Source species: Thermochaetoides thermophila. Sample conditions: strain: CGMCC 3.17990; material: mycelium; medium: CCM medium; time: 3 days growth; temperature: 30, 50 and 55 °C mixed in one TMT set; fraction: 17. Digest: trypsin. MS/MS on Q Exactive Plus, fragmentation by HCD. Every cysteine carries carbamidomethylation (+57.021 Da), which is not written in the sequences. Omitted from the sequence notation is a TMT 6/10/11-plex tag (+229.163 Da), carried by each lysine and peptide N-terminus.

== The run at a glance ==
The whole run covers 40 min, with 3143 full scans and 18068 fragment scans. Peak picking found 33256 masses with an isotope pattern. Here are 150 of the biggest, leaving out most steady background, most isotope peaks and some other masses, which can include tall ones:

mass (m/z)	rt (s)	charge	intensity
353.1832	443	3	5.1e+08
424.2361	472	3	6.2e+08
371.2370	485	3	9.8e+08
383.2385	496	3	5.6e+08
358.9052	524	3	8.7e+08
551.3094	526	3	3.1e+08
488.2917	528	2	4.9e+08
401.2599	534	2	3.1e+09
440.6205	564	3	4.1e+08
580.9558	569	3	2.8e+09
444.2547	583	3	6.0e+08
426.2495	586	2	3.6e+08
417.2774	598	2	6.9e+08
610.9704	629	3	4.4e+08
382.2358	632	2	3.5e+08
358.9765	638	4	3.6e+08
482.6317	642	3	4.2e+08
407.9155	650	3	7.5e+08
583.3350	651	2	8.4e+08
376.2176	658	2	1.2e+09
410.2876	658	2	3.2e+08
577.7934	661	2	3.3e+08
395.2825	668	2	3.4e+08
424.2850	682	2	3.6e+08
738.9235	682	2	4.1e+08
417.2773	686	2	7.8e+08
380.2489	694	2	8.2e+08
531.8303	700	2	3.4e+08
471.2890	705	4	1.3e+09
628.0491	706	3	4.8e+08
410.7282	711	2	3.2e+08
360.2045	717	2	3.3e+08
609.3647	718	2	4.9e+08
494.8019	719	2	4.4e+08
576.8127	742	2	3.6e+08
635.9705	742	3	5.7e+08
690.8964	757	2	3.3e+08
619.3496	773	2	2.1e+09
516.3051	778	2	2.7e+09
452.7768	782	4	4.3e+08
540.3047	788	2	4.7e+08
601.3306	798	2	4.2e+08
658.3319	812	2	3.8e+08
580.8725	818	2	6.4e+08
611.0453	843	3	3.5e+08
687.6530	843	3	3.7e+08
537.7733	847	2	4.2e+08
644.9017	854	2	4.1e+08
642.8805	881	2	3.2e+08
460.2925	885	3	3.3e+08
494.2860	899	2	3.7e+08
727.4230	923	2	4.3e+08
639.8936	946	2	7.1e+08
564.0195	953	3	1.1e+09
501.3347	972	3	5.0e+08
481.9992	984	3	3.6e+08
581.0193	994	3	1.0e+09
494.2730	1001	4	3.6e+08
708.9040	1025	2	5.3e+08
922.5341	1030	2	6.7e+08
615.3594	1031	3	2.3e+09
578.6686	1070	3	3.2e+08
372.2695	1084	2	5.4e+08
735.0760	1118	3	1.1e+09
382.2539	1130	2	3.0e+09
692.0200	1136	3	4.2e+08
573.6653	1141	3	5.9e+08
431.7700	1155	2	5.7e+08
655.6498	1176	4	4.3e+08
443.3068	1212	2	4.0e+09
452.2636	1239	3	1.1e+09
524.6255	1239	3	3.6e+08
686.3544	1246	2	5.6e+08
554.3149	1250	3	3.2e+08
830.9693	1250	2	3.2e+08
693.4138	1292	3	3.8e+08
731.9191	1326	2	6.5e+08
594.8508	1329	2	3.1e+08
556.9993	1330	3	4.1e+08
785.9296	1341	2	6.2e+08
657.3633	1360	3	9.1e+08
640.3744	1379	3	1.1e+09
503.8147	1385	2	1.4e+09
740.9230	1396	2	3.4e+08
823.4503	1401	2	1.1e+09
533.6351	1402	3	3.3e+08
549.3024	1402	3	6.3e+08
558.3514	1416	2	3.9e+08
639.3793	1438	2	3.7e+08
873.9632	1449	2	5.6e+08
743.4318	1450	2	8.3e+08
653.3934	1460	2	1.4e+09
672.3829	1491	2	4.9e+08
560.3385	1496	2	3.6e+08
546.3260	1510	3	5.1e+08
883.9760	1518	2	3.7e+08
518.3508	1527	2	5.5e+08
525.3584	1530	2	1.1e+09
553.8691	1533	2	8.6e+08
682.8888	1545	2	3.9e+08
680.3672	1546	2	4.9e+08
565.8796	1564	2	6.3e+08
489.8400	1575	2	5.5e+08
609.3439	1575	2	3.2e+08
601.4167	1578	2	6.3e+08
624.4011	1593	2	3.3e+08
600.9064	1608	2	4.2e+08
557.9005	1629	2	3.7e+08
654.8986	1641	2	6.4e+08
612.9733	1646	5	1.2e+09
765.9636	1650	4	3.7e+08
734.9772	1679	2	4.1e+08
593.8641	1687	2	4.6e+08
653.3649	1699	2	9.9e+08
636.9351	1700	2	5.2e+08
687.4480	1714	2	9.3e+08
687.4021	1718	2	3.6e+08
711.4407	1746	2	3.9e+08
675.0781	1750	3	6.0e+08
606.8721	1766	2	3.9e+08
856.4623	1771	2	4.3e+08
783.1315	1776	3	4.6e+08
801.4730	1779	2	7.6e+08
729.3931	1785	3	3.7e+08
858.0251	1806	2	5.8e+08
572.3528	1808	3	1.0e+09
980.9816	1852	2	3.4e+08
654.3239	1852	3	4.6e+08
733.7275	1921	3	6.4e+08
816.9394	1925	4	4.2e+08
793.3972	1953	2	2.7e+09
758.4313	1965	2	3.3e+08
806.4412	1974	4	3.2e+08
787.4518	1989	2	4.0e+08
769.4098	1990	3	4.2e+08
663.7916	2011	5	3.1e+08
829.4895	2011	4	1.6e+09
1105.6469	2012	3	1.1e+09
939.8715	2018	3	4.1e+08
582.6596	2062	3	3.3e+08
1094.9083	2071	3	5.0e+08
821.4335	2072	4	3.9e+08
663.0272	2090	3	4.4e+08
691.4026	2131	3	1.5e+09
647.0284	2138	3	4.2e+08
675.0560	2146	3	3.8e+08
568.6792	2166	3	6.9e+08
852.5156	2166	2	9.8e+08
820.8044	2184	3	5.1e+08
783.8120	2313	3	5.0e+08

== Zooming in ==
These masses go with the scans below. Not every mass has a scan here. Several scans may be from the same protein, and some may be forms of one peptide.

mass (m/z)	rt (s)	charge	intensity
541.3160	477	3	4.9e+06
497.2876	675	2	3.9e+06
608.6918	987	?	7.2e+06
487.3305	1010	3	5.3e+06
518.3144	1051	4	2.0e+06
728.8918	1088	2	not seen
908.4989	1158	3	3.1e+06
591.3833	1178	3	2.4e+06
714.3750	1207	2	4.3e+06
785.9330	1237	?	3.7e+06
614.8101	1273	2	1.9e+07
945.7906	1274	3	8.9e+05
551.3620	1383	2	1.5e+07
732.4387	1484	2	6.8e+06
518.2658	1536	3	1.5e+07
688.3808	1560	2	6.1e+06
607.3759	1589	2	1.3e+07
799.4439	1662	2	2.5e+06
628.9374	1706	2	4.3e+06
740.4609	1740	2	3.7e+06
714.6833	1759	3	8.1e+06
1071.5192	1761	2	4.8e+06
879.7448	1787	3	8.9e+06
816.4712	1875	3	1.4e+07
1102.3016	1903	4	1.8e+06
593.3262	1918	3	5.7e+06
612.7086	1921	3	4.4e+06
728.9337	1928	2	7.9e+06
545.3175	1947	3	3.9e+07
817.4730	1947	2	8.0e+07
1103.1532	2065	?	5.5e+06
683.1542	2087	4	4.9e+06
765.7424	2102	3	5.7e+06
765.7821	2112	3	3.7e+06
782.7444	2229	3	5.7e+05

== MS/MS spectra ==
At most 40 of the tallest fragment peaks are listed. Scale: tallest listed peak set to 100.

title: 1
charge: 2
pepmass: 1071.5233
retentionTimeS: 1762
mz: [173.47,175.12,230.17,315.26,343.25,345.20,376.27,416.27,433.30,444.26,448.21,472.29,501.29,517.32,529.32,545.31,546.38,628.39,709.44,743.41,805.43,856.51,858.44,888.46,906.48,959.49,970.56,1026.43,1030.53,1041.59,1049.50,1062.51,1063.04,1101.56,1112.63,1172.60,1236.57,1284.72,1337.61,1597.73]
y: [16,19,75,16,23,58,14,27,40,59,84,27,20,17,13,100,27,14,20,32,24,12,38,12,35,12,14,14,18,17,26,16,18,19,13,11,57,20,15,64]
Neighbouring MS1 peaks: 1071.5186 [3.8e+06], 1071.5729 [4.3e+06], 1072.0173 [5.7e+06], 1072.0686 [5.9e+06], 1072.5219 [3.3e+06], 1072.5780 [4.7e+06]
Potential peptides:
#1 DVTPYTPLGCFVDSGER | 0.99
Fragment ions:
175.12 → y1
448.21 → y4
1026.43 → y9
1236.57 → y11
1337.61 → y12
1597.73 → y14
345.20 → b1
444.26 → b2
545.31 → b3
805.43 → b5
906.48 → b6
888.46 → b6-H2O
416.27 → a2
517.32 → a3
1062.51 → p-H2O^2
230.17 → tag ion
Another precursor seems to contribute: IEGVDDTAAANFYLGK [z=2] - y1 376.27, y2 433.30, b2 472.29, b3 529.32, y3 546.38, b4 628.39, y4 709.44, b5 743.41, y5 856.51, b6 858.44, b7 959.49, y6 970.56, b8 1030.53, y7 1041.59, b9 1101.56, y8 1112.63, b10 1172.60, y10 1284.72

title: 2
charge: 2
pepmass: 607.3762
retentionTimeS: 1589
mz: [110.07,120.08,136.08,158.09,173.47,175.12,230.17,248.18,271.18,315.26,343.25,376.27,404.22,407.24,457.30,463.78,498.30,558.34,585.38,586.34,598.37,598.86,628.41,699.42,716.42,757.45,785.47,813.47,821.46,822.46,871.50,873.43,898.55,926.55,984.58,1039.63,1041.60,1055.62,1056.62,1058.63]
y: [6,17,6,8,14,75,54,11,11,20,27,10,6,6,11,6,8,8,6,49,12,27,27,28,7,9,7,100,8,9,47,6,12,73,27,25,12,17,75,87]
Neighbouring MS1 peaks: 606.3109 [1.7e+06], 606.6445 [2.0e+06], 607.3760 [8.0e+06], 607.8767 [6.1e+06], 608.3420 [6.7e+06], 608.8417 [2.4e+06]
Potential peptides:
#1 LNELNLIR | 0.99
Fragment ions:
175.12 → y1
628.41 → y5
757.45 → y6
871.50 → y7
343.25 → b1
457.30 → b2
586.34 → b3
699.42 → b4
813.47 → b5
926.55 → b6
1039.63 → b7
158.09 → y1-NH3
271.18 → y2-NH3
498.30 → y4-NH3
315.26 → a1
558.34 → a3
785.47 → a5
898.55 → a6
598.37 → p-H2O^2
598.86 → p-NH3^2
230.17 → tag ion

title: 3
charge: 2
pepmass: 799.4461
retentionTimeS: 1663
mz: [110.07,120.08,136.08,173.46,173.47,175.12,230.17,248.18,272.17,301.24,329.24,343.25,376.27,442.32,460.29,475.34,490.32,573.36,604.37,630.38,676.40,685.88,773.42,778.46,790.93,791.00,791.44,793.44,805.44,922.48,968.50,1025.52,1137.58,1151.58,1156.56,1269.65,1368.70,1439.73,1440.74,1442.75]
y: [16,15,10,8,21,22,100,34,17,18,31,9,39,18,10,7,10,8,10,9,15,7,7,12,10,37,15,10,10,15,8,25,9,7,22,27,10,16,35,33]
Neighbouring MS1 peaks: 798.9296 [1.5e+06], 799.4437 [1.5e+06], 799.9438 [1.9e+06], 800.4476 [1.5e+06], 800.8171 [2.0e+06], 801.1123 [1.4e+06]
Potential peptides:
#1 VIMGYEWNK | 0.99
Fragment ions:
376.27 → y1
490.32 → y2
676.40 → y3
805.44 → y4
968.50 → y5
1025.52 → y6
1156.56 → y7
1269.65 → y8
329.24 → b1
442.32 → b2
573.36 → b3
630.38 → b4
793.44 → b5
922.48 → b6
301.24 → a1
790.93 → p-NH3^2
136.08 → immonium Y
230.17 → tag ion

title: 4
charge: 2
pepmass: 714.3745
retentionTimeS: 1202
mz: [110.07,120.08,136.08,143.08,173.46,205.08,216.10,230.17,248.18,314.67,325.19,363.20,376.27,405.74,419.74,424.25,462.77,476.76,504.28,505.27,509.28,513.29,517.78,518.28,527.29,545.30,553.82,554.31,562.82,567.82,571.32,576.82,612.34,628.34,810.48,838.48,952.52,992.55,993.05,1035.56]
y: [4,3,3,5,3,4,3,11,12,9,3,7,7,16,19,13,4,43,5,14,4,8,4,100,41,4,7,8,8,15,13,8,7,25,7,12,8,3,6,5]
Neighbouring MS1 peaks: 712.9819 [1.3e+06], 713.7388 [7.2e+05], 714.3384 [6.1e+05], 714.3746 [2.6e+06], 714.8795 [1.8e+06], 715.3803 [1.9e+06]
Potential peptides:
#1 GHFGPLNTVAAD | 0.99
Fragment ions:
205.08 → y2
424.25 → b2
571.32 → b3
628.34 → b4
838.48 → b6
419.74 → b6^2
952.52 → b7
476.76 → b7^2
527.29 → b8^2
576.82 → b9^2
612.34 → b10^2
1035.56 → b8-H2O
518.28 → b8-H2O^2
567.82 → b9-H2O^2
810.48 → a6
143.08 → int. AA
216.10 → int. NT
325.19 → int. PLN
110.07 → immonium H
120.08 → immonium F
230.17 → tag ion

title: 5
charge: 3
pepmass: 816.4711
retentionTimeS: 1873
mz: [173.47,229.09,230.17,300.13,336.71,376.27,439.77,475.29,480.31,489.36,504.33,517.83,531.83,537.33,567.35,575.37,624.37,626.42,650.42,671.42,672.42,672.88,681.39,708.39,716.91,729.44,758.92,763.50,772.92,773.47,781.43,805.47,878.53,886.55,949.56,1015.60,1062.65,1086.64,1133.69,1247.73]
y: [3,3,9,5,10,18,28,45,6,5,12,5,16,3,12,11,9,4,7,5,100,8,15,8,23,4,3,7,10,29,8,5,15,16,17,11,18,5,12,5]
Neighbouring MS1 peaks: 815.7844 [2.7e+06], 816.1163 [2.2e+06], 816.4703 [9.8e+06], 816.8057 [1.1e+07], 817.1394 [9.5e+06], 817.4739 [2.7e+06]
Potential peptides:
#1 LHGLLDALANNAELTPAQK | 0.99
Fragment ions:
376.27 → y1
504.33 → y2
575.37 → y3
672.42 → y4
336.71 → y4^2
773.47 → y5
886.55 → y6
1015.60 → y7
1086.64 → y8
480.31 → b2
537.33 → b3
650.42 → b4
763.50 → b5
878.53 → b6
439.77 → b6^2
949.56 → b7
475.29 → b7^2
1062.65 → b8
531.83 → b8^2
1133.69 → b9
567.35 → b9^2
1247.73 → b10
624.37 → b10^2
681.39 → b11^2
716.91 → b12^2
781.43 → b13^2
672.88 → b11-NH3^2
708.39 → b12-NH3^2
772.92 → b13-NH3^2
229.09 → int. NN
300.13 → int. ANN
230.17 → tag ion

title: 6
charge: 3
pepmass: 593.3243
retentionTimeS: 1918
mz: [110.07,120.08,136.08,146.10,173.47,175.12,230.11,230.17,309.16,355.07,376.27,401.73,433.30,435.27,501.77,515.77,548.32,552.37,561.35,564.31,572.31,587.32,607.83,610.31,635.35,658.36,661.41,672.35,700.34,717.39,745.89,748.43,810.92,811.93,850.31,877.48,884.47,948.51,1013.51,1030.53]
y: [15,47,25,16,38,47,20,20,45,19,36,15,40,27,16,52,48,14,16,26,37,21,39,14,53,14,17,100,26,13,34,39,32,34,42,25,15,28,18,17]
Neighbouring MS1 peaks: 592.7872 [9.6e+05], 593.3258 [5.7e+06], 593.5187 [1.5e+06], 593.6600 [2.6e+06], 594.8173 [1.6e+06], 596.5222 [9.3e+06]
Potential peptides:
#1 DRESLAELAEFLR | 0.99
Fragment ions:
175.12 → y1
435.27 → y3
564.31 → y4
635.35 → y5
748.43 → y6
877.48 → y7
948.51 → y8
717.39 → y12^2
1030.53 → b7
515.77 → b7^2
572.31 → b8^2
607.83 → b9^2
672.35 → b10^2
745.89 → b11^2
700.34 → b4-NH3
884.47 → b6-NH3
1013.51 → b7-NH3
587.32 → p-H2O^3
120.08 → immonium F
230.17 → tag ion

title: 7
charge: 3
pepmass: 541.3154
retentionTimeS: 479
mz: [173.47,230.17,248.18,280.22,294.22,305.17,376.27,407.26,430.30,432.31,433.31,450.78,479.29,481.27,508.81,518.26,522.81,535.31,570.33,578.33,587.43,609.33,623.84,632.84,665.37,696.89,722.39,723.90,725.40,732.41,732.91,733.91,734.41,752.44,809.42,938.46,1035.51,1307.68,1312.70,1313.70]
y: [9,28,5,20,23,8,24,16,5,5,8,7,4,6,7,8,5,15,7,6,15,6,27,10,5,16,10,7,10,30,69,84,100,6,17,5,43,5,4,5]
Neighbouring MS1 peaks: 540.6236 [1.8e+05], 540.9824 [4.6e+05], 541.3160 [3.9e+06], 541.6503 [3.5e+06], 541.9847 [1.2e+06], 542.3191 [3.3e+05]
Potential peptides:
#1 KPESGSSDK | 0.99
Fragment ions:
376.27 → y1
578.33 → y3
665.37 → y4
722.39 → y5
809.42 → y6
938.46 → y7
1035.51 → y8
518.26 → y8^2
587.43 → b1
294.22 → b1^2
407.26 → b3^2
450.78 → b4^2
479.29 → b5^2
522.81 → b6^2
623.84 → b8^2
535.31 → p-H2O^3
230.17 → tag ion

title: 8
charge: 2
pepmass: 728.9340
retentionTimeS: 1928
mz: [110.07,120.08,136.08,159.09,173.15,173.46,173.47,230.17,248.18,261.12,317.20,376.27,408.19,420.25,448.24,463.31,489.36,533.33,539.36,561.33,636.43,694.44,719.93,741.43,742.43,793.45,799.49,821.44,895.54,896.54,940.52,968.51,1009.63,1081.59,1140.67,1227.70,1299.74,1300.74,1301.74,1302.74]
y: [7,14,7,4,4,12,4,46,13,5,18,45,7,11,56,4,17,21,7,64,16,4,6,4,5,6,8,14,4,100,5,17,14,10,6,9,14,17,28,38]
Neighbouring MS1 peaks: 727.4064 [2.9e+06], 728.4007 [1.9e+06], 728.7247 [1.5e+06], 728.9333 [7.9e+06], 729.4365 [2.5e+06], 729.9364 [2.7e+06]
Potential peptides:
#1 SMLPYFIK | 0.99
Fragment ions:
376.27 → y1
489.36 → y2
636.43 → y3
799.49 → y4
896.54 → y5
1009.63 → y6
1140.67 → y7
317.20 → b1
448.24 → b2
561.33 → b3
821.44 → b5
968.51 → b6
1081.59 → b7
420.25 → a2
533.33 → a3
793.45 → a5
940.52 → a6
719.93 → p-H2O^2
261.12 → int. PY
408.19 → int. PYF
120.08 → immonium F
136.08 → immonium Y
230.17 → tag ion

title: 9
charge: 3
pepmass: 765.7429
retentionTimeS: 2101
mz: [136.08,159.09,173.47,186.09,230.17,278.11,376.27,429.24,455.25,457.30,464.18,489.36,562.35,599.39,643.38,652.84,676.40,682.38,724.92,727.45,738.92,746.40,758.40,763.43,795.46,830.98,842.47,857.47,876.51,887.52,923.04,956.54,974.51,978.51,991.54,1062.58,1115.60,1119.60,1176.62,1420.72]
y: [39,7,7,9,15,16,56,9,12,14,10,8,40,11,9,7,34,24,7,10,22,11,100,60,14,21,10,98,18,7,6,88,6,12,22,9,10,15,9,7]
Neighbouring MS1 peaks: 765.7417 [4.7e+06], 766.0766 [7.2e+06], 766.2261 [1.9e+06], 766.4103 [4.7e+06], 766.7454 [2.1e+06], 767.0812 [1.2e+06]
Potential peptides:
#1 NLWDVVYNADLSNWK | 0.99
Fragment ions:
376.27 → y1
562.35 → y2
676.40 → y3
763.43 → y4
876.51 → y5
991.54 → y6
1062.58 → y7
1176.62 → y8
457.30 → b2
643.38 → b3
758.40 → b4
857.47 → b5
956.54 → b6
1119.60 → b7
746.40 → y4-NH3
974.51 → y6-NH3
186.09 → int. NA
278.11 → int. YN
464.18 → int. YNAD
136.08 → immonium Y
159.09 → immonium W
230.17 → tag ion

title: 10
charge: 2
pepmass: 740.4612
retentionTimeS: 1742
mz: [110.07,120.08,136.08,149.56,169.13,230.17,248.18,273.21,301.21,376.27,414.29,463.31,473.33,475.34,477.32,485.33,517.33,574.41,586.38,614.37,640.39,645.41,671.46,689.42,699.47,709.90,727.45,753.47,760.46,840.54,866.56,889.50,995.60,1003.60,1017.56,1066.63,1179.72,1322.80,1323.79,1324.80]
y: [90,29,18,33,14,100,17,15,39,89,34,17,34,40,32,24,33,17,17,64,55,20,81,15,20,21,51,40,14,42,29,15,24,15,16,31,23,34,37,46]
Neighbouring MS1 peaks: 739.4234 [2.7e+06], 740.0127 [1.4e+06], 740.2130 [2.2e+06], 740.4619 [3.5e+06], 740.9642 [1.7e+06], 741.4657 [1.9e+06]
Potential peptides:
#1 ALAEIIYTK | 0.99
Fragment ions:
376.27 → y1
477.32 → y2
640.39 → y3
753.47 → y4
866.56 → y5
995.60 → y6
1066.63 → y7
1179.72 → y8
301.21 → b1
414.29 → b2
485.33 → b3
614.37 → b4
727.45 → b5
840.54 → b6
1003.60 → b7
273.21 → a1
586.38 → a4
136.08 → immonium Y
230.17 → tag ion

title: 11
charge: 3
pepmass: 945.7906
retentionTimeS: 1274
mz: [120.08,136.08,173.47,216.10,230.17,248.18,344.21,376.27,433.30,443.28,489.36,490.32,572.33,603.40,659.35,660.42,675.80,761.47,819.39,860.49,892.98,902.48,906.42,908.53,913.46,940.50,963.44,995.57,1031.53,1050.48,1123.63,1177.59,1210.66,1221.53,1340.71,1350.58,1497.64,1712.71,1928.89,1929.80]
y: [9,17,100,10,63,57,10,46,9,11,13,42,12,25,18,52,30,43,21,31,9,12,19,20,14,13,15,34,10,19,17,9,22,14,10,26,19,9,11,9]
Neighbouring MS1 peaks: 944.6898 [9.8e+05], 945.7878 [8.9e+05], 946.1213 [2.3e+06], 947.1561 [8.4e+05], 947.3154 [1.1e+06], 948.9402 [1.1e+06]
Potential peptides:
#1 AQTECSGSGNEFQSQSFTGLNK | 0.99
Fragment ions:
376.27 → y1
490.32 → y2
603.40 → y3
660.42 → y4
761.47 → y5
908.53 → y6
995.57 → y7
1123.63 → y8
1210.66 → y9
659.35 → b4
819.39 → b5
906.42 → b6
963.44 → b7
1050.48 → b8
1221.53 → b10
1350.58 → b11
1497.64 → b12
216.10 → int. QS
120.08 → immonium F
230.17 → tag ion

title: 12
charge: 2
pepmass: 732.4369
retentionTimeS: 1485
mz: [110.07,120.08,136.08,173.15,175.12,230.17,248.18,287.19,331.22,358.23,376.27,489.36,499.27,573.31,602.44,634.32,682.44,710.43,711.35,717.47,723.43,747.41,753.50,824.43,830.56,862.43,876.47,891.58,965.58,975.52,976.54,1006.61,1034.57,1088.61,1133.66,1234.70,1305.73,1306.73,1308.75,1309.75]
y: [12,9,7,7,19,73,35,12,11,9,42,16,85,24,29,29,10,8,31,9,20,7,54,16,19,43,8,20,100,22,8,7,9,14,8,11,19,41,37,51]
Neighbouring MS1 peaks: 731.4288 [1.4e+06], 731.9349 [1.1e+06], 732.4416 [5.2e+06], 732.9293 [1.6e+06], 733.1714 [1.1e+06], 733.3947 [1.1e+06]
Potential peptides:
#1 TTSDLDLLK | 0.99
Fragment ions:
376.27 → y1
489.36 → y2
602.44 → y3
717.47 → y4
830.56 → y5
1133.66 → y8
331.22 → b1
634.32 → b4
747.41 → b5
862.43 → b6
975.52 → b7
1088.61 → b8
723.43 → p-H2O^2
230.17 → tag ion

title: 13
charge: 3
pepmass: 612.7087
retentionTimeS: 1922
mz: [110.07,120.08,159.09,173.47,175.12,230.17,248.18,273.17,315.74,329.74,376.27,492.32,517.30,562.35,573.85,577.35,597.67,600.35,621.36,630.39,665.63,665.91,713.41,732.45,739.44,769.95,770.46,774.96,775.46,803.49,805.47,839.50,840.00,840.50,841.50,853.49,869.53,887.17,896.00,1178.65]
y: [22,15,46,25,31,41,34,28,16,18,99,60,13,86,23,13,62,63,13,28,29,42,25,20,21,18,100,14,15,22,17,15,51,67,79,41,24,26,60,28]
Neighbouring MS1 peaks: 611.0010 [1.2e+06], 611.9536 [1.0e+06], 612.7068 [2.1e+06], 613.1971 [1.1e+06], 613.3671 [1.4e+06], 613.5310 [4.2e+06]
Potential peptides:
#1 AKPIDYLAFALR | 0.99
Fragment ions:
175.12 → y1
577.35 → y5
853.49 → y7
1178.65 → y10
329.74 → b2^2
492.32 → b5^2
573.85 → b6^2
630.39 → b7^2
665.91 → b8^2
739.44 → b9^2
774.96 → b10^2
120.08 → immonium F
230.17 → tag ion
775.46 → b10^2 isotope

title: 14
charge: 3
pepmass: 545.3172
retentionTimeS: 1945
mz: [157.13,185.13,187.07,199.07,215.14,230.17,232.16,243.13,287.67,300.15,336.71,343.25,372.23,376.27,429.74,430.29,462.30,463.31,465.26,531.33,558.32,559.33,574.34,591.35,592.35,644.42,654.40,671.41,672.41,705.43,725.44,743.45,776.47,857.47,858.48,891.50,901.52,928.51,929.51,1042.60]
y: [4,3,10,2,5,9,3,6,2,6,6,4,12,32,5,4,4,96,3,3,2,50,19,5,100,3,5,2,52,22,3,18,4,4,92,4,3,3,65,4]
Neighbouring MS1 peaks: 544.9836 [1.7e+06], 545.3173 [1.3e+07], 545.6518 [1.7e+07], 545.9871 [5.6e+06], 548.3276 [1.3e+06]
Potential peptides:
#1 LSELADALESK | 0.99
Fragment ions:
376.27 → y1
463.31 → y2
232.16 → y2^2
592.35 → y3
705.43 → y4
776.47 → y5
891.50 → y6
343.25 → b1
430.29 → b2
559.33 → b3
672.41 → b4
743.45 → b5
858.48 → b6
929.51 → b7
1042.60 → b8
574.34 → y3-H2O
287.67 → y3-H2O^2
654.40 → b4-H2O
725.44 → b5-H2O
531.33 → a3
644.42 → a4
901.52 → a7
157.13 → int. LA-CO
185.13 → int. LA
187.07 → int. AD
215.14 → int. EL-CO
243.13 → int. EL
300.15 → int. LAD
230.17 → tag ion

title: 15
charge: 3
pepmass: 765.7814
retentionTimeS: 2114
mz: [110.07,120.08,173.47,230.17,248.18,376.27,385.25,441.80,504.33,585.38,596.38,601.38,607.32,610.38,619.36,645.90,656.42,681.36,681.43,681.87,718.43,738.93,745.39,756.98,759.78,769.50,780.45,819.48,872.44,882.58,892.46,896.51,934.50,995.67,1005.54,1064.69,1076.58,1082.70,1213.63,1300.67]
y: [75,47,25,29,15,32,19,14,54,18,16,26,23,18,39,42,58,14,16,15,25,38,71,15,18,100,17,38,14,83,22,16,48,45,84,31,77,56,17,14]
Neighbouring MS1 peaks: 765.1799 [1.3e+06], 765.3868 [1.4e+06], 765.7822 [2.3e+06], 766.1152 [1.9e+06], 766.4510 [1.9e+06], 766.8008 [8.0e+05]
Potential peptides:
#1 ELLALLLSHAADTVDQK | 0.98
Fragment ions:
376.27 → y1
504.33 → y2
619.36 → y3
718.43 → y4
819.48 → y5
934.50 → y6
1005.54 → y7
1076.58 → y8
1213.63 → y9
607.32 → y9^2
1300.67 → y10
585.38 → b3
656.42 → b4
769.50 → b5
882.58 → b6
995.67 → b7
1082.70 → b8
610.38 → b9^2
645.90 → b10^2
738.93 → b12^2
896.51 → b15^2
1064.69 → b8-H2O
601.38 → b9-H2O^2
780.45 → b13-H2O^2
759.78 → p-H2O^3
110.07 → immonium H
230.17 → tag ion

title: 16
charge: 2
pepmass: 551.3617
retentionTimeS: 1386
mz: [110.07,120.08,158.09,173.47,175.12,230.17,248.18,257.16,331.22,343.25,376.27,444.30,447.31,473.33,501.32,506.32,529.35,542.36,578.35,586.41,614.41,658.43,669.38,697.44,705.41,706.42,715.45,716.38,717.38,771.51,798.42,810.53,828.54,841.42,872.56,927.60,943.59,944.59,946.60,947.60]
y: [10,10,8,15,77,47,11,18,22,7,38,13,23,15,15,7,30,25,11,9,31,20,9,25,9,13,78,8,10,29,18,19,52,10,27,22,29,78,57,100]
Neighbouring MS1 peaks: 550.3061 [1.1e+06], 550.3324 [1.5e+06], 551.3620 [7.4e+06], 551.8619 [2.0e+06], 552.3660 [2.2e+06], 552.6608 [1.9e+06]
Potential peptides:
#1 TLGLTIVR | 0.99
Fragment ions:
175.12 → y1
658.43 → y6
771.51 → y7
331.22 → b1
444.30 → b2
501.32 → b3
614.41 → b4
715.45 → b5
828.54 → b6
927.60 → b7
158.09 → y1-NH3
257.16 → y2-NH3
697.44 → b5-H2O
810.53 → b6-H2O
473.33 → a3
586.41 → a4
542.36 → p-H2O^2
230.17 → tag ion

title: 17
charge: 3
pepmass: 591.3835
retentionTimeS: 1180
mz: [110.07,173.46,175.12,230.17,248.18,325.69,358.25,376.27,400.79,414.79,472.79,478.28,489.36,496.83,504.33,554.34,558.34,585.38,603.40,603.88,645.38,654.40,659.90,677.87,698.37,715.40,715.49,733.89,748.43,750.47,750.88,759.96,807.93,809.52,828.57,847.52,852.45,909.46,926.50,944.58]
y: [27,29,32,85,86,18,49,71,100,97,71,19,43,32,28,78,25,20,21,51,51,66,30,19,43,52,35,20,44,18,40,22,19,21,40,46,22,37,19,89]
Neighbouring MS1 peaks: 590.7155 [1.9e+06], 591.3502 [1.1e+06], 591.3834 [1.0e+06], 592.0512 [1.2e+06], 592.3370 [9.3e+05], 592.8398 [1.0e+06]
Potential peptides:
#1 KQIPPFVQK | 0.99
Fragment ions:
376.27 → y1
504.33 → y2
603.40 → y3
750.47 → y4
847.52 → y5
944.58 → y6
472.79 → y6^2
715.49 → b2
358.25 → b2^2
828.57 → b3
414.79 → b3^2
585.38 → b6^2
230.17 → tag ion

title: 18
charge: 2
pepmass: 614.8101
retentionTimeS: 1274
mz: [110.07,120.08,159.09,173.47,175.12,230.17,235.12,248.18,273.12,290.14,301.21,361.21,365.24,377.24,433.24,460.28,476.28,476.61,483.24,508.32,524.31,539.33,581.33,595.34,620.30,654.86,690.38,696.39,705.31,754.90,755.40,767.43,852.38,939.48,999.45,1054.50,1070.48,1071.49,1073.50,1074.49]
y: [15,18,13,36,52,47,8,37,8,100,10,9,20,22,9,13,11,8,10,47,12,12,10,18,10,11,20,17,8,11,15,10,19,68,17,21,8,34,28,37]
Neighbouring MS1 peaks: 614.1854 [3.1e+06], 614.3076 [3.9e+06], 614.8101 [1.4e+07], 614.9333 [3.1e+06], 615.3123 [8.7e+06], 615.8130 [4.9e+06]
Potential peptides:
#1 FFATAGDDR | 0.99
Fragment ions:
175.12 → y1
290.14 → y2
705.31 → y7
852.38 → y8
377.24 → b1
524.31 → b2
595.34 → b3
696.39 → b4
767.43 → b5
939.48 → b7
1054.50 → b8
273.12 → y2-NH3
120.08 → immonium F
230.17 → tag ion

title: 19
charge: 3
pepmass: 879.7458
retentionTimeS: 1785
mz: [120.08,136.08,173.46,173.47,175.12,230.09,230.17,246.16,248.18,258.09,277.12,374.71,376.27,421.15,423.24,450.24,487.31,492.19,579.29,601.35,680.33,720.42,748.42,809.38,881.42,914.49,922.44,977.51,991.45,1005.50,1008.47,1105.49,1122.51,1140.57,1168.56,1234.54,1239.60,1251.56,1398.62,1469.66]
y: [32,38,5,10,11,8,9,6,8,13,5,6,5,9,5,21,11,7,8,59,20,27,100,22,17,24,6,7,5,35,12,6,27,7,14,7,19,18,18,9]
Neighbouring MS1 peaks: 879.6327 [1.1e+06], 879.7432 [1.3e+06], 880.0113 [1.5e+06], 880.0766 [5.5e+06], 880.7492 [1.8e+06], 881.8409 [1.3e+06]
Potential peptides:
#1 SGINFPCYAFENQAETEGFAR | 0.99
Fragment ions:
175.12 → y1
246.16 → y2
450.24 → y4
579.29 → y5
680.33 → y6
809.38 → y7
1008.47 → y9
1122.51 → y10
1251.56 → y11
1398.62 → y12
1469.66 → y13
487.31 → b3
601.35 → b4
748.42 → b5
1005.50 → b7
1168.56 → b8
1239.60 → b9
991.45 → y9-NH3
1105.49 → y10-NH3
1234.54 → y11-NH3
720.42 → a5
977.51 → a7
1140.57 → a8
230.09 → int. PC-CO
258.09 → int. PC
277.12 → int. FE
421.15 → int. PCY
492.19 → int. PCYA
120.08 → immonium F
136.08 → immonium Y
230.17 → tag ion

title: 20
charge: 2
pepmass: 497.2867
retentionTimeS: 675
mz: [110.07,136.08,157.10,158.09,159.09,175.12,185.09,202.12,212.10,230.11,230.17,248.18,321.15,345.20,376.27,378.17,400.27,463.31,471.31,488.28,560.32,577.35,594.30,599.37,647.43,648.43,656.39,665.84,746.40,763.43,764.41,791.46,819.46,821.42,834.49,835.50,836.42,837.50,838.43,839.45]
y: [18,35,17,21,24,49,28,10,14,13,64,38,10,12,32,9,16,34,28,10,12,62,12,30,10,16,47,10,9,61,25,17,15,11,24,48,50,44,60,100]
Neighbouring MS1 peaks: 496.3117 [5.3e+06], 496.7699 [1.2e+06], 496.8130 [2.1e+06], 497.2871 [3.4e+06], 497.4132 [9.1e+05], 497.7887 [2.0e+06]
Potential peptides:
#1 GIAQGYR | 0.99
Fragment ions:
175.12 → y1
594.30 → y5
400.27 → b2
471.31 → b3
599.37 → b4
656.39 → b5
819.46 → b6
158.09 → y1-NH3
321.15 → y2-NH3
378.17 → y3-NH3
791.46 → a6
488.28 → p-H2O^2
136.08 → immonium Y
230.17 → tag ion

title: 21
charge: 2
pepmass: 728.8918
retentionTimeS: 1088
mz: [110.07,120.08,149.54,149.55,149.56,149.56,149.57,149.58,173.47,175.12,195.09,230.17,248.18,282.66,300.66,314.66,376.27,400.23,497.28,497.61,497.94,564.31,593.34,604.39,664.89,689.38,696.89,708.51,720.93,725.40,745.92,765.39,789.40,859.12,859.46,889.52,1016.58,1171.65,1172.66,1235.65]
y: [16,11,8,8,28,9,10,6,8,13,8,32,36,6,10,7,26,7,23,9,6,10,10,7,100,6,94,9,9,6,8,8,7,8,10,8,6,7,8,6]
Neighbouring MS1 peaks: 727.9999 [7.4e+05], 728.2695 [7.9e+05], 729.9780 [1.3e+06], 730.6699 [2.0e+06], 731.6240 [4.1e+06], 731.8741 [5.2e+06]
Potential peptides:
#1 M(ox)TM(ox)LDLDK | 0.90
Fragment ions:
376.27 → y1
604.39 → y3
1016.58 → y7-CH4SO
789.40 → b5-CH4SO
696.89 → p-CH4SO^2
230.17 → tag ion

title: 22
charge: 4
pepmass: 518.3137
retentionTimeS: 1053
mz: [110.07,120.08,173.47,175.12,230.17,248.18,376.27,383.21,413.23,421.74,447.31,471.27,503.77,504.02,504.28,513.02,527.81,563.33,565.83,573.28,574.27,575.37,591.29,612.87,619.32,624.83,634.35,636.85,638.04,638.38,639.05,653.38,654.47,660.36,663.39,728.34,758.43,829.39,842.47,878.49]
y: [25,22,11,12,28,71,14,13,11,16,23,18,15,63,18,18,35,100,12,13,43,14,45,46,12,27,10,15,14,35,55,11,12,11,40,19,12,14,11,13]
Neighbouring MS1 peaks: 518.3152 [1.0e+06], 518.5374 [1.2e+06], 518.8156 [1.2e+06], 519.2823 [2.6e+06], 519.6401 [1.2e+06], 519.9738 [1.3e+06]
Potential peptides: no confident match

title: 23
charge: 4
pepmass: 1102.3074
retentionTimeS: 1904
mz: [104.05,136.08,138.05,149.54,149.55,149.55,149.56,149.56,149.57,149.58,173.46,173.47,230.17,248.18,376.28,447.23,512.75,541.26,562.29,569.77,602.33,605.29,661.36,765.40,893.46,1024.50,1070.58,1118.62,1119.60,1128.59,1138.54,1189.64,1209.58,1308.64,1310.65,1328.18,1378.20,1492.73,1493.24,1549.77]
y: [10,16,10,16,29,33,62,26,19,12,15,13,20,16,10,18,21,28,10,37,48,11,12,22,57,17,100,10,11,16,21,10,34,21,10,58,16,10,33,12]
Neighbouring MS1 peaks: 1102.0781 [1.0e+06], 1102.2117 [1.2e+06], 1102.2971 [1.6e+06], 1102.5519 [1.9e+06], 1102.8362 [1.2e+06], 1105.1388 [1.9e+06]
Potential peptides:
#1 ESGVYQMGGAVLNDVPTSDDPKDFSFAGSTLVVQATSR isolated at M+2 | 0.80
#2 ESGVYQMGGAVLN(deam)DVPTSDDPKDFSFAGSTLVVQATSR isolated at M+1 | 0.10
A deamidated peptide is hard to tell from a heavier isotope of the unmodified one.
Fragment ions (first sequence):
562.29 → y5
661.36 → y6
1118.62 → y11
1189.64 → y12
1070.58 → y18^2
1328.18 → y23^2
602.33 → b4
765.40 → b5
893.46 → b6
1024.50 → b7
1138.54 → b9
1209.58 → b10
1308.64 → b11
104.05 → immonium M
136.08 → immonium Y
230.17 → tag ion

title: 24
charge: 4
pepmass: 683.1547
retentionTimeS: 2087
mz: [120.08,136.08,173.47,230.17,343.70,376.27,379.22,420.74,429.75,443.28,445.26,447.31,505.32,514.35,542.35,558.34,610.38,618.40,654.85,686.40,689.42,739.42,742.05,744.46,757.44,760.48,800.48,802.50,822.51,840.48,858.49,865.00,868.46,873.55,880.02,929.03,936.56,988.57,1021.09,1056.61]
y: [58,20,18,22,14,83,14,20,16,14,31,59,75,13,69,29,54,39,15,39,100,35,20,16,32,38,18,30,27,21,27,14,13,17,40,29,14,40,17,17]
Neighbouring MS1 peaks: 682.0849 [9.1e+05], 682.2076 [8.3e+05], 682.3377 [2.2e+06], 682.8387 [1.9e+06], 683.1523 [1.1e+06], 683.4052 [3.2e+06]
Potential peptides:
#1 NTLQATLDGVKEQLAALEK | 0.99
Fragment ions:
376.27 → y1
505.32 → y2
618.40 → y3
760.48 → y5
744.46 → y9^2
822.51 → y11^2
880.02 → y12^2
936.56 → y13^2
445.26 → b2
558.34 → b3
686.40 → b4
757.44 → b5
858.49 → b6
800.48 → b11^2
865.00 → b12^2
929.03 → b13^2
1021.09 → b15^2
1056.61 → b16^2
840.48 → b6-H2O
514.35 → int. GVK
230.17 → tag ion
Another precursor seems to contribute: VNVFLADMGDFASM(ox)NEEYAK [z=4] - b2 443.28, y2 447.31, b3 542.35, y3 610.38, b4 689.42, y4 739.42, b5 802.50, y5 868.46, b7 988.57

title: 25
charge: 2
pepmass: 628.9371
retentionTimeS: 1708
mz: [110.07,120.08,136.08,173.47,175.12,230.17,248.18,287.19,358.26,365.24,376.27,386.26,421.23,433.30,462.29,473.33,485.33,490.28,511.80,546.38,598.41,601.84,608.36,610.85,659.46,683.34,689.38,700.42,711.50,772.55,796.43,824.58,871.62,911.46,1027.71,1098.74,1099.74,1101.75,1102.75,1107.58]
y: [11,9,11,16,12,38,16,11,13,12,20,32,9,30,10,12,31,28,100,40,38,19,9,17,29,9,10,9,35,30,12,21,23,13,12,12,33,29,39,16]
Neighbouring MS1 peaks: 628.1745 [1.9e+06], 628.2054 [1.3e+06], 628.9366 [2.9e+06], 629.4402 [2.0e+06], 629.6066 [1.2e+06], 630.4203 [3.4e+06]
Potential peptides:
#1 GVVLILGK | 0.99
Fragment ions:
376.27 → y1
433.30 → y2
546.38 → y3
659.46 → y4
772.55 → y5
871.62 → y6
287.19 → b1
386.26 → b2
485.33 → b3
598.41 → b4
711.50 → b5
824.58 → b6
358.26 → a2
230.17 → tag ion

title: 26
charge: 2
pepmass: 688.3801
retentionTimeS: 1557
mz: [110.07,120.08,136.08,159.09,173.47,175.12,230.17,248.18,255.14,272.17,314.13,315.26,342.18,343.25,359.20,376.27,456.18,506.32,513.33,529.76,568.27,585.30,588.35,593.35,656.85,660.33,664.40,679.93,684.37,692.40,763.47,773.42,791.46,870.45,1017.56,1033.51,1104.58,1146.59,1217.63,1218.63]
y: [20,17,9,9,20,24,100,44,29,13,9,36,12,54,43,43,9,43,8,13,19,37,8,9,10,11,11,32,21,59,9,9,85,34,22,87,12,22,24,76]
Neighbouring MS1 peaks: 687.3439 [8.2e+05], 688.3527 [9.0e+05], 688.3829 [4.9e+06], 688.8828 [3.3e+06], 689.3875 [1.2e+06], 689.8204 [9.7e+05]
Potential peptides:
#1 IYWVPESPR | 0.99
Fragment ions:
175.12 → y1
272.17 → y2
359.20 → y3
585.30 → y5
684.37 → y6
870.45 → y7
1033.51 → y8
343.25 → b1
506.32 → b2
692.40 → b3
791.46 → b4
1017.56 → b6
1104.58 → b7
255.14 → y2-NH3
342.18 → y3-NH3
568.27 → y5-NH3
315.26 → a1
664.40 → a3
314.13 → int. PES
136.08 → immonium Y
159.09 → immonium W
230.17 → tag ion

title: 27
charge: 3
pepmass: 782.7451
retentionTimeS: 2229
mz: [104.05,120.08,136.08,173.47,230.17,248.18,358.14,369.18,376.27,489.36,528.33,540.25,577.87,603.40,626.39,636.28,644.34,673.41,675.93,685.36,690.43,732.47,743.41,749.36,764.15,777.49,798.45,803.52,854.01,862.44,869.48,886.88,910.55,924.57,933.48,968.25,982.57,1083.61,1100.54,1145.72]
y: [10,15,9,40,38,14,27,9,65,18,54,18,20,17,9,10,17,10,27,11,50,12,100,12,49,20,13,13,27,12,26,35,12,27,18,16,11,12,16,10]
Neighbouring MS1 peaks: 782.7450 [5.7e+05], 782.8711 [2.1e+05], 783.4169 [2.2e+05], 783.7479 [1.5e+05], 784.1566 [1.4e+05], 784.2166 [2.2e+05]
Potential peptides:
#1 N(deam)GEIVPMEVTIALLENAM(ox)R | 0.85
Fragment ions:
636.28 → y5
749.36 → y6
862.44 → y7
933.48 → y8
644.34 → b4
743.41 → b5
1100.54 → b8
685.36 → y6-CH4SO
798.45 → y7-CH4SO
869.48 → y8-CH4SO
982.57 → y9-CH4SO
1083.61 → y10-CH4SO
358.14 → int. PME
104.05 → immonium M
230.17 → tag ion

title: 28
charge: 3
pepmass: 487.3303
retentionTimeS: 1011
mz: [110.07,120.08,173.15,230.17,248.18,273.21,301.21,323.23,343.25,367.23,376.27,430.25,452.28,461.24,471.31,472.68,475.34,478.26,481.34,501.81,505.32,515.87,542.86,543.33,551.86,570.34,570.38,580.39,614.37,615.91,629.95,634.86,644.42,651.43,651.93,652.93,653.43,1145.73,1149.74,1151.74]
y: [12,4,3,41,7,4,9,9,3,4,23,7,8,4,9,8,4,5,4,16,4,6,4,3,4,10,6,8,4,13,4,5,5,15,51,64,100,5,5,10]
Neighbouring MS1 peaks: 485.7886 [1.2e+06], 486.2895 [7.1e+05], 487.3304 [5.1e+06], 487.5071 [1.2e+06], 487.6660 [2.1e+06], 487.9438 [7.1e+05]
Potential peptides:
#1 AEIALKK | 0.80
#2 AELAKLK | 0.10
The fragments do not clearly separate these candidates.
Fragment ions (first sequence):
376.27 → y1
515.87 → y5^2
580.39 → y6^2
301.21 → b1
430.25 → b2
543.33 → b3
614.37 → b4
542.86 → b6^2
273.21 → a1
230.17 → tag ion

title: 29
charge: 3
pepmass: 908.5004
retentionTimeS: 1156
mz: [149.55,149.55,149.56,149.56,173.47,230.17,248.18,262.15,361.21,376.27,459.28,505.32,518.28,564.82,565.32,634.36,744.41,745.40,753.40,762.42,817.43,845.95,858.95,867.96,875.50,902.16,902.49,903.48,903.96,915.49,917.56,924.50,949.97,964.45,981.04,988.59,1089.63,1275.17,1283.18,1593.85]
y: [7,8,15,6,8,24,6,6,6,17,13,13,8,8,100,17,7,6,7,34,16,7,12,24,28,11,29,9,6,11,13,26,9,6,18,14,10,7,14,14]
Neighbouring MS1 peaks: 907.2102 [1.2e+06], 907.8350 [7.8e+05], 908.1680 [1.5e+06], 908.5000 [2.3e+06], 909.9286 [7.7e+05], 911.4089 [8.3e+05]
Potential peptides:
#1 MQAKPN(deam)SSTTQTLIQEEK isolated at M+1 | 0.90
Fragment ions:
376.27 → y1
505.32 → y2
634.36 → y3
762.42 → y4
875.50 → y5
988.59 → y6
1089.63 → y7
1593.85 → y12
903.48 → y14^2
361.21 → b1
917.56 → b4
459.28 → b4^2
565.32 → b6^2
753.40 → b10^2
817.43 → b11^2
867.96 → b12^2
924.50 → b13^2
981.04 → b14^2
744.41 → y4-H2O
745.40 → y4-NH3
858.95 → b12-H2O^2
915.49 → b13-H2O^2
902.16 → p-H2O^3
902.49 → p-NH3^3
230.17 → tag ion

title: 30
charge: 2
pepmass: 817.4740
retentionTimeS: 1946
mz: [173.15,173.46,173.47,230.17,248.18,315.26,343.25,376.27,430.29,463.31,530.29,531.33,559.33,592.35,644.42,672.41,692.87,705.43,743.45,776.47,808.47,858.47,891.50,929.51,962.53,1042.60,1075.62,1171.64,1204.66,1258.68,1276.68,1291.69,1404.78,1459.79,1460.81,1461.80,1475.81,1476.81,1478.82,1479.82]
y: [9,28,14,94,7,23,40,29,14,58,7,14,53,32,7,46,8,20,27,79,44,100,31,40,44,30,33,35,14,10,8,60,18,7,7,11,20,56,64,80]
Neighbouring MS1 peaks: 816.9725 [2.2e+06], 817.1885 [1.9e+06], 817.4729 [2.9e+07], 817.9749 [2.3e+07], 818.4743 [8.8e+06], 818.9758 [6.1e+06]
Same neutral mass as scan 14, at another charge and at about the same time. The peaks in common include scan 14's b7, b8, y1, y2, y3, y4, y5 and y6.
Potential peptides:
#1 LSELADALESK | 0.99
Fragment ions:
376.27 → y1
463.31 → y2
592.35 → y3
705.43 → y4
776.47 → y5
891.50 → y6
962.53 → y7
1075.62 → y8
1204.66 → y9
1291.69 → y10
343.25 → b1
430.29 → b2
559.33 → b3
672.41 → b4
743.45 → b5
858.47 → b6
929.51 → b7
1042.60 → b8
1171.64 → b9
1258.68 → b10
315.26 → a1
531.33 → a3
644.42 → a4
808.47 → p-H2O^2
230.17 → tag ion

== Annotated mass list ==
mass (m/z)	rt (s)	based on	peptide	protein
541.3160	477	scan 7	KPESGSSDK	Protein HIR (G0SA37)
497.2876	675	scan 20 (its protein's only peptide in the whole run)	GIAQGYR	RING zinc finger-like domain-containing protein (G0S0F0) (rests on one peptide)
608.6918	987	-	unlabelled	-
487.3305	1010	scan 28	AEIALKK (uncertain)	C2H2-type domain-containing protein (G0SEG7), if the peptide is right
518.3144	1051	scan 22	unlabelled	-
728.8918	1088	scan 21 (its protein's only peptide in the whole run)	M(ox)TM(ox)LDLDK	Phosducin-like protein (G0S1S3) (rests on one peptide)
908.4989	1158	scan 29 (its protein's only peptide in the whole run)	MQAKPN(deam)SSTTQTLIQEEK isolated at M+1	Sm protein B (G0SHQ3) (rests on one peptide)
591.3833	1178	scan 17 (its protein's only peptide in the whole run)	KQIPPFVQK	Putative heat shock protein (G0RY37) (rests on one peptide)
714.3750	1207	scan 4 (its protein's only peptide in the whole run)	GHFGPLNTVAAD	TIF34 (rests on one peptide)
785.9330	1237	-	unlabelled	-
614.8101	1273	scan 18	FFATAGDDR	Protein HIR (G0SA37)
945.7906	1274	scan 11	AQTECSGSGNEFQSQSFTGLNK	Uncharacterized protein (G0S1Z9)
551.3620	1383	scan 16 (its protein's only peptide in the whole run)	TLGLTIVR	Sm protein B (G0SHQ3) (rests on one peptide)
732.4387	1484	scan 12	TTSDLDLLK	C2H2-type domain-containing protein (G0SEG7)
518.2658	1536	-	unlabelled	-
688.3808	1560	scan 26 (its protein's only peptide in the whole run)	IYWVPESPR	Major facilitator superfamily (MFS) profile domain-containing protein (G0SCI1) (rests on one peptide)
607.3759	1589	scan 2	LNELNLIR	MLP1
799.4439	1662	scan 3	VIMGYEWNK	Splicing factor Cactin (G0SI28)
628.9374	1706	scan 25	GVVLILGK	Protein HIR (G0SA37)
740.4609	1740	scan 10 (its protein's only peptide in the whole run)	ALAEIIYTK	Condensin complex subunit 2 (G0SBJ6) (rests on one peptide)
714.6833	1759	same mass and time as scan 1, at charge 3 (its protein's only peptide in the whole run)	DVTPYTPLGCFVDSGER	WSC domain-containing protein (G0S8T1) (rests on one peptide)
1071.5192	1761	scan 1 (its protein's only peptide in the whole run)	DVTPYTPLGCFVDSGER	WSC domain-containing protein (G0S8T1) (rests on one peptide)
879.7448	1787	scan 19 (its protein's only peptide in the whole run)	SGINFPCYAFENQAETEGFAR	Uncharacterized protein (G0SEF4) (rests on one peptide)
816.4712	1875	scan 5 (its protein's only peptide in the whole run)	LHGLLDALANNAELTPAQK	IMP-specific 5'-nucleotidase 1 (G0S0Z1) (rests on one peptide)
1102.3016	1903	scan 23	ESGVYQMGGAVLNDVPTSDDPKDFSFAGSTLVVQATSR isolated at M+2 (uncertain)	C2H2-type domain-containing protein (G0SEG7)
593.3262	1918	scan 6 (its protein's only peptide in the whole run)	DRESLAELAEFLR	Uncharacterized protein (G0SD55) (rests on one peptide)
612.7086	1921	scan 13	AKPIDYLAFALR	Splicing factor Cactin (G0SI28)
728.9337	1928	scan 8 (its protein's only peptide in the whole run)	SMLPYFIK	Uncharacterized protein (G0SAW6) (rests on one peptide)
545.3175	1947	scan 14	LSELADALESK	Protein transport protein SEC31 (G0RZE3)
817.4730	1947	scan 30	LSELADALESK	Protein transport protein SEC31 (G0RZE3)
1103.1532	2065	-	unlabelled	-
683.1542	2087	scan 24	NTLQATLDGVKEQLAALEK	MLP1
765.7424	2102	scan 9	NLWDVVYNADLSNWK	Protein transport protein SEC31 (G0RZE3)
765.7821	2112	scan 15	ELLALLLSHAADTVDQK	Uncharacterized protein (G0S1Z9)
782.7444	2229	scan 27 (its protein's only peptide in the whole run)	N(deam)GEIVPMEVTIALLENAM(ox)R	Uridylate kinase (G0SBP9) (rests on one peptide)

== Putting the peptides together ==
- Scans 2 and 24: 2 peptides of Protein MLP1 homolog (MLP1, G0SA56, Chaetomium thermophilum). These scans cover residues 1295-1302 and 1455-1473 of its 2085 residues.
- Scans 3 and 13: 2 peptides of Splicing factor Cactin (CTHT_0074270, G0SI28, Chaetomium thermophilum). These scans cover residues 105-116 and 383-391 of its 505 residues.
- Scans 7, 18 and 25: 3 peptides of Protein HIR (CTHT_0040880, G0SA37, Chaetomium thermophilum). These scans cover residues 187-195, 297-305 and 1012-1019 of its 1055 residues.
- Scans 9, 14 and 30: 2 peptides of Protein transport protein SEC31 (CTHT_0002660, G0RZE3, Chaetomium thermophilum). These scans cover residues 616-630 and 1187-1197 of its 1235 residues.
- Scans 11 and 15: 2 peptides of Uncharacterized protein (CTHT_0015440, G0S1Z9, Chaetomium thermophilum). These scans cover residues 129-145 and 872-893 of its 1003 residues.
- Scans 12 and 23: 2 peptides of C2H2-type domain-containing protein (CTHT_0063690, G0SEG7, Chaetomium thermophilum). These scans cover residues 2-10 and 472-509 of its 545 residues. Scan 28 may belong here too.
- Scans 16 and 29: 2 peptides of Sm protein B (CTHT_0072980, G0SHQ3, Chaetomium thermophilum). These scans cover residues 56-73 and 75-82 of its 211 residues.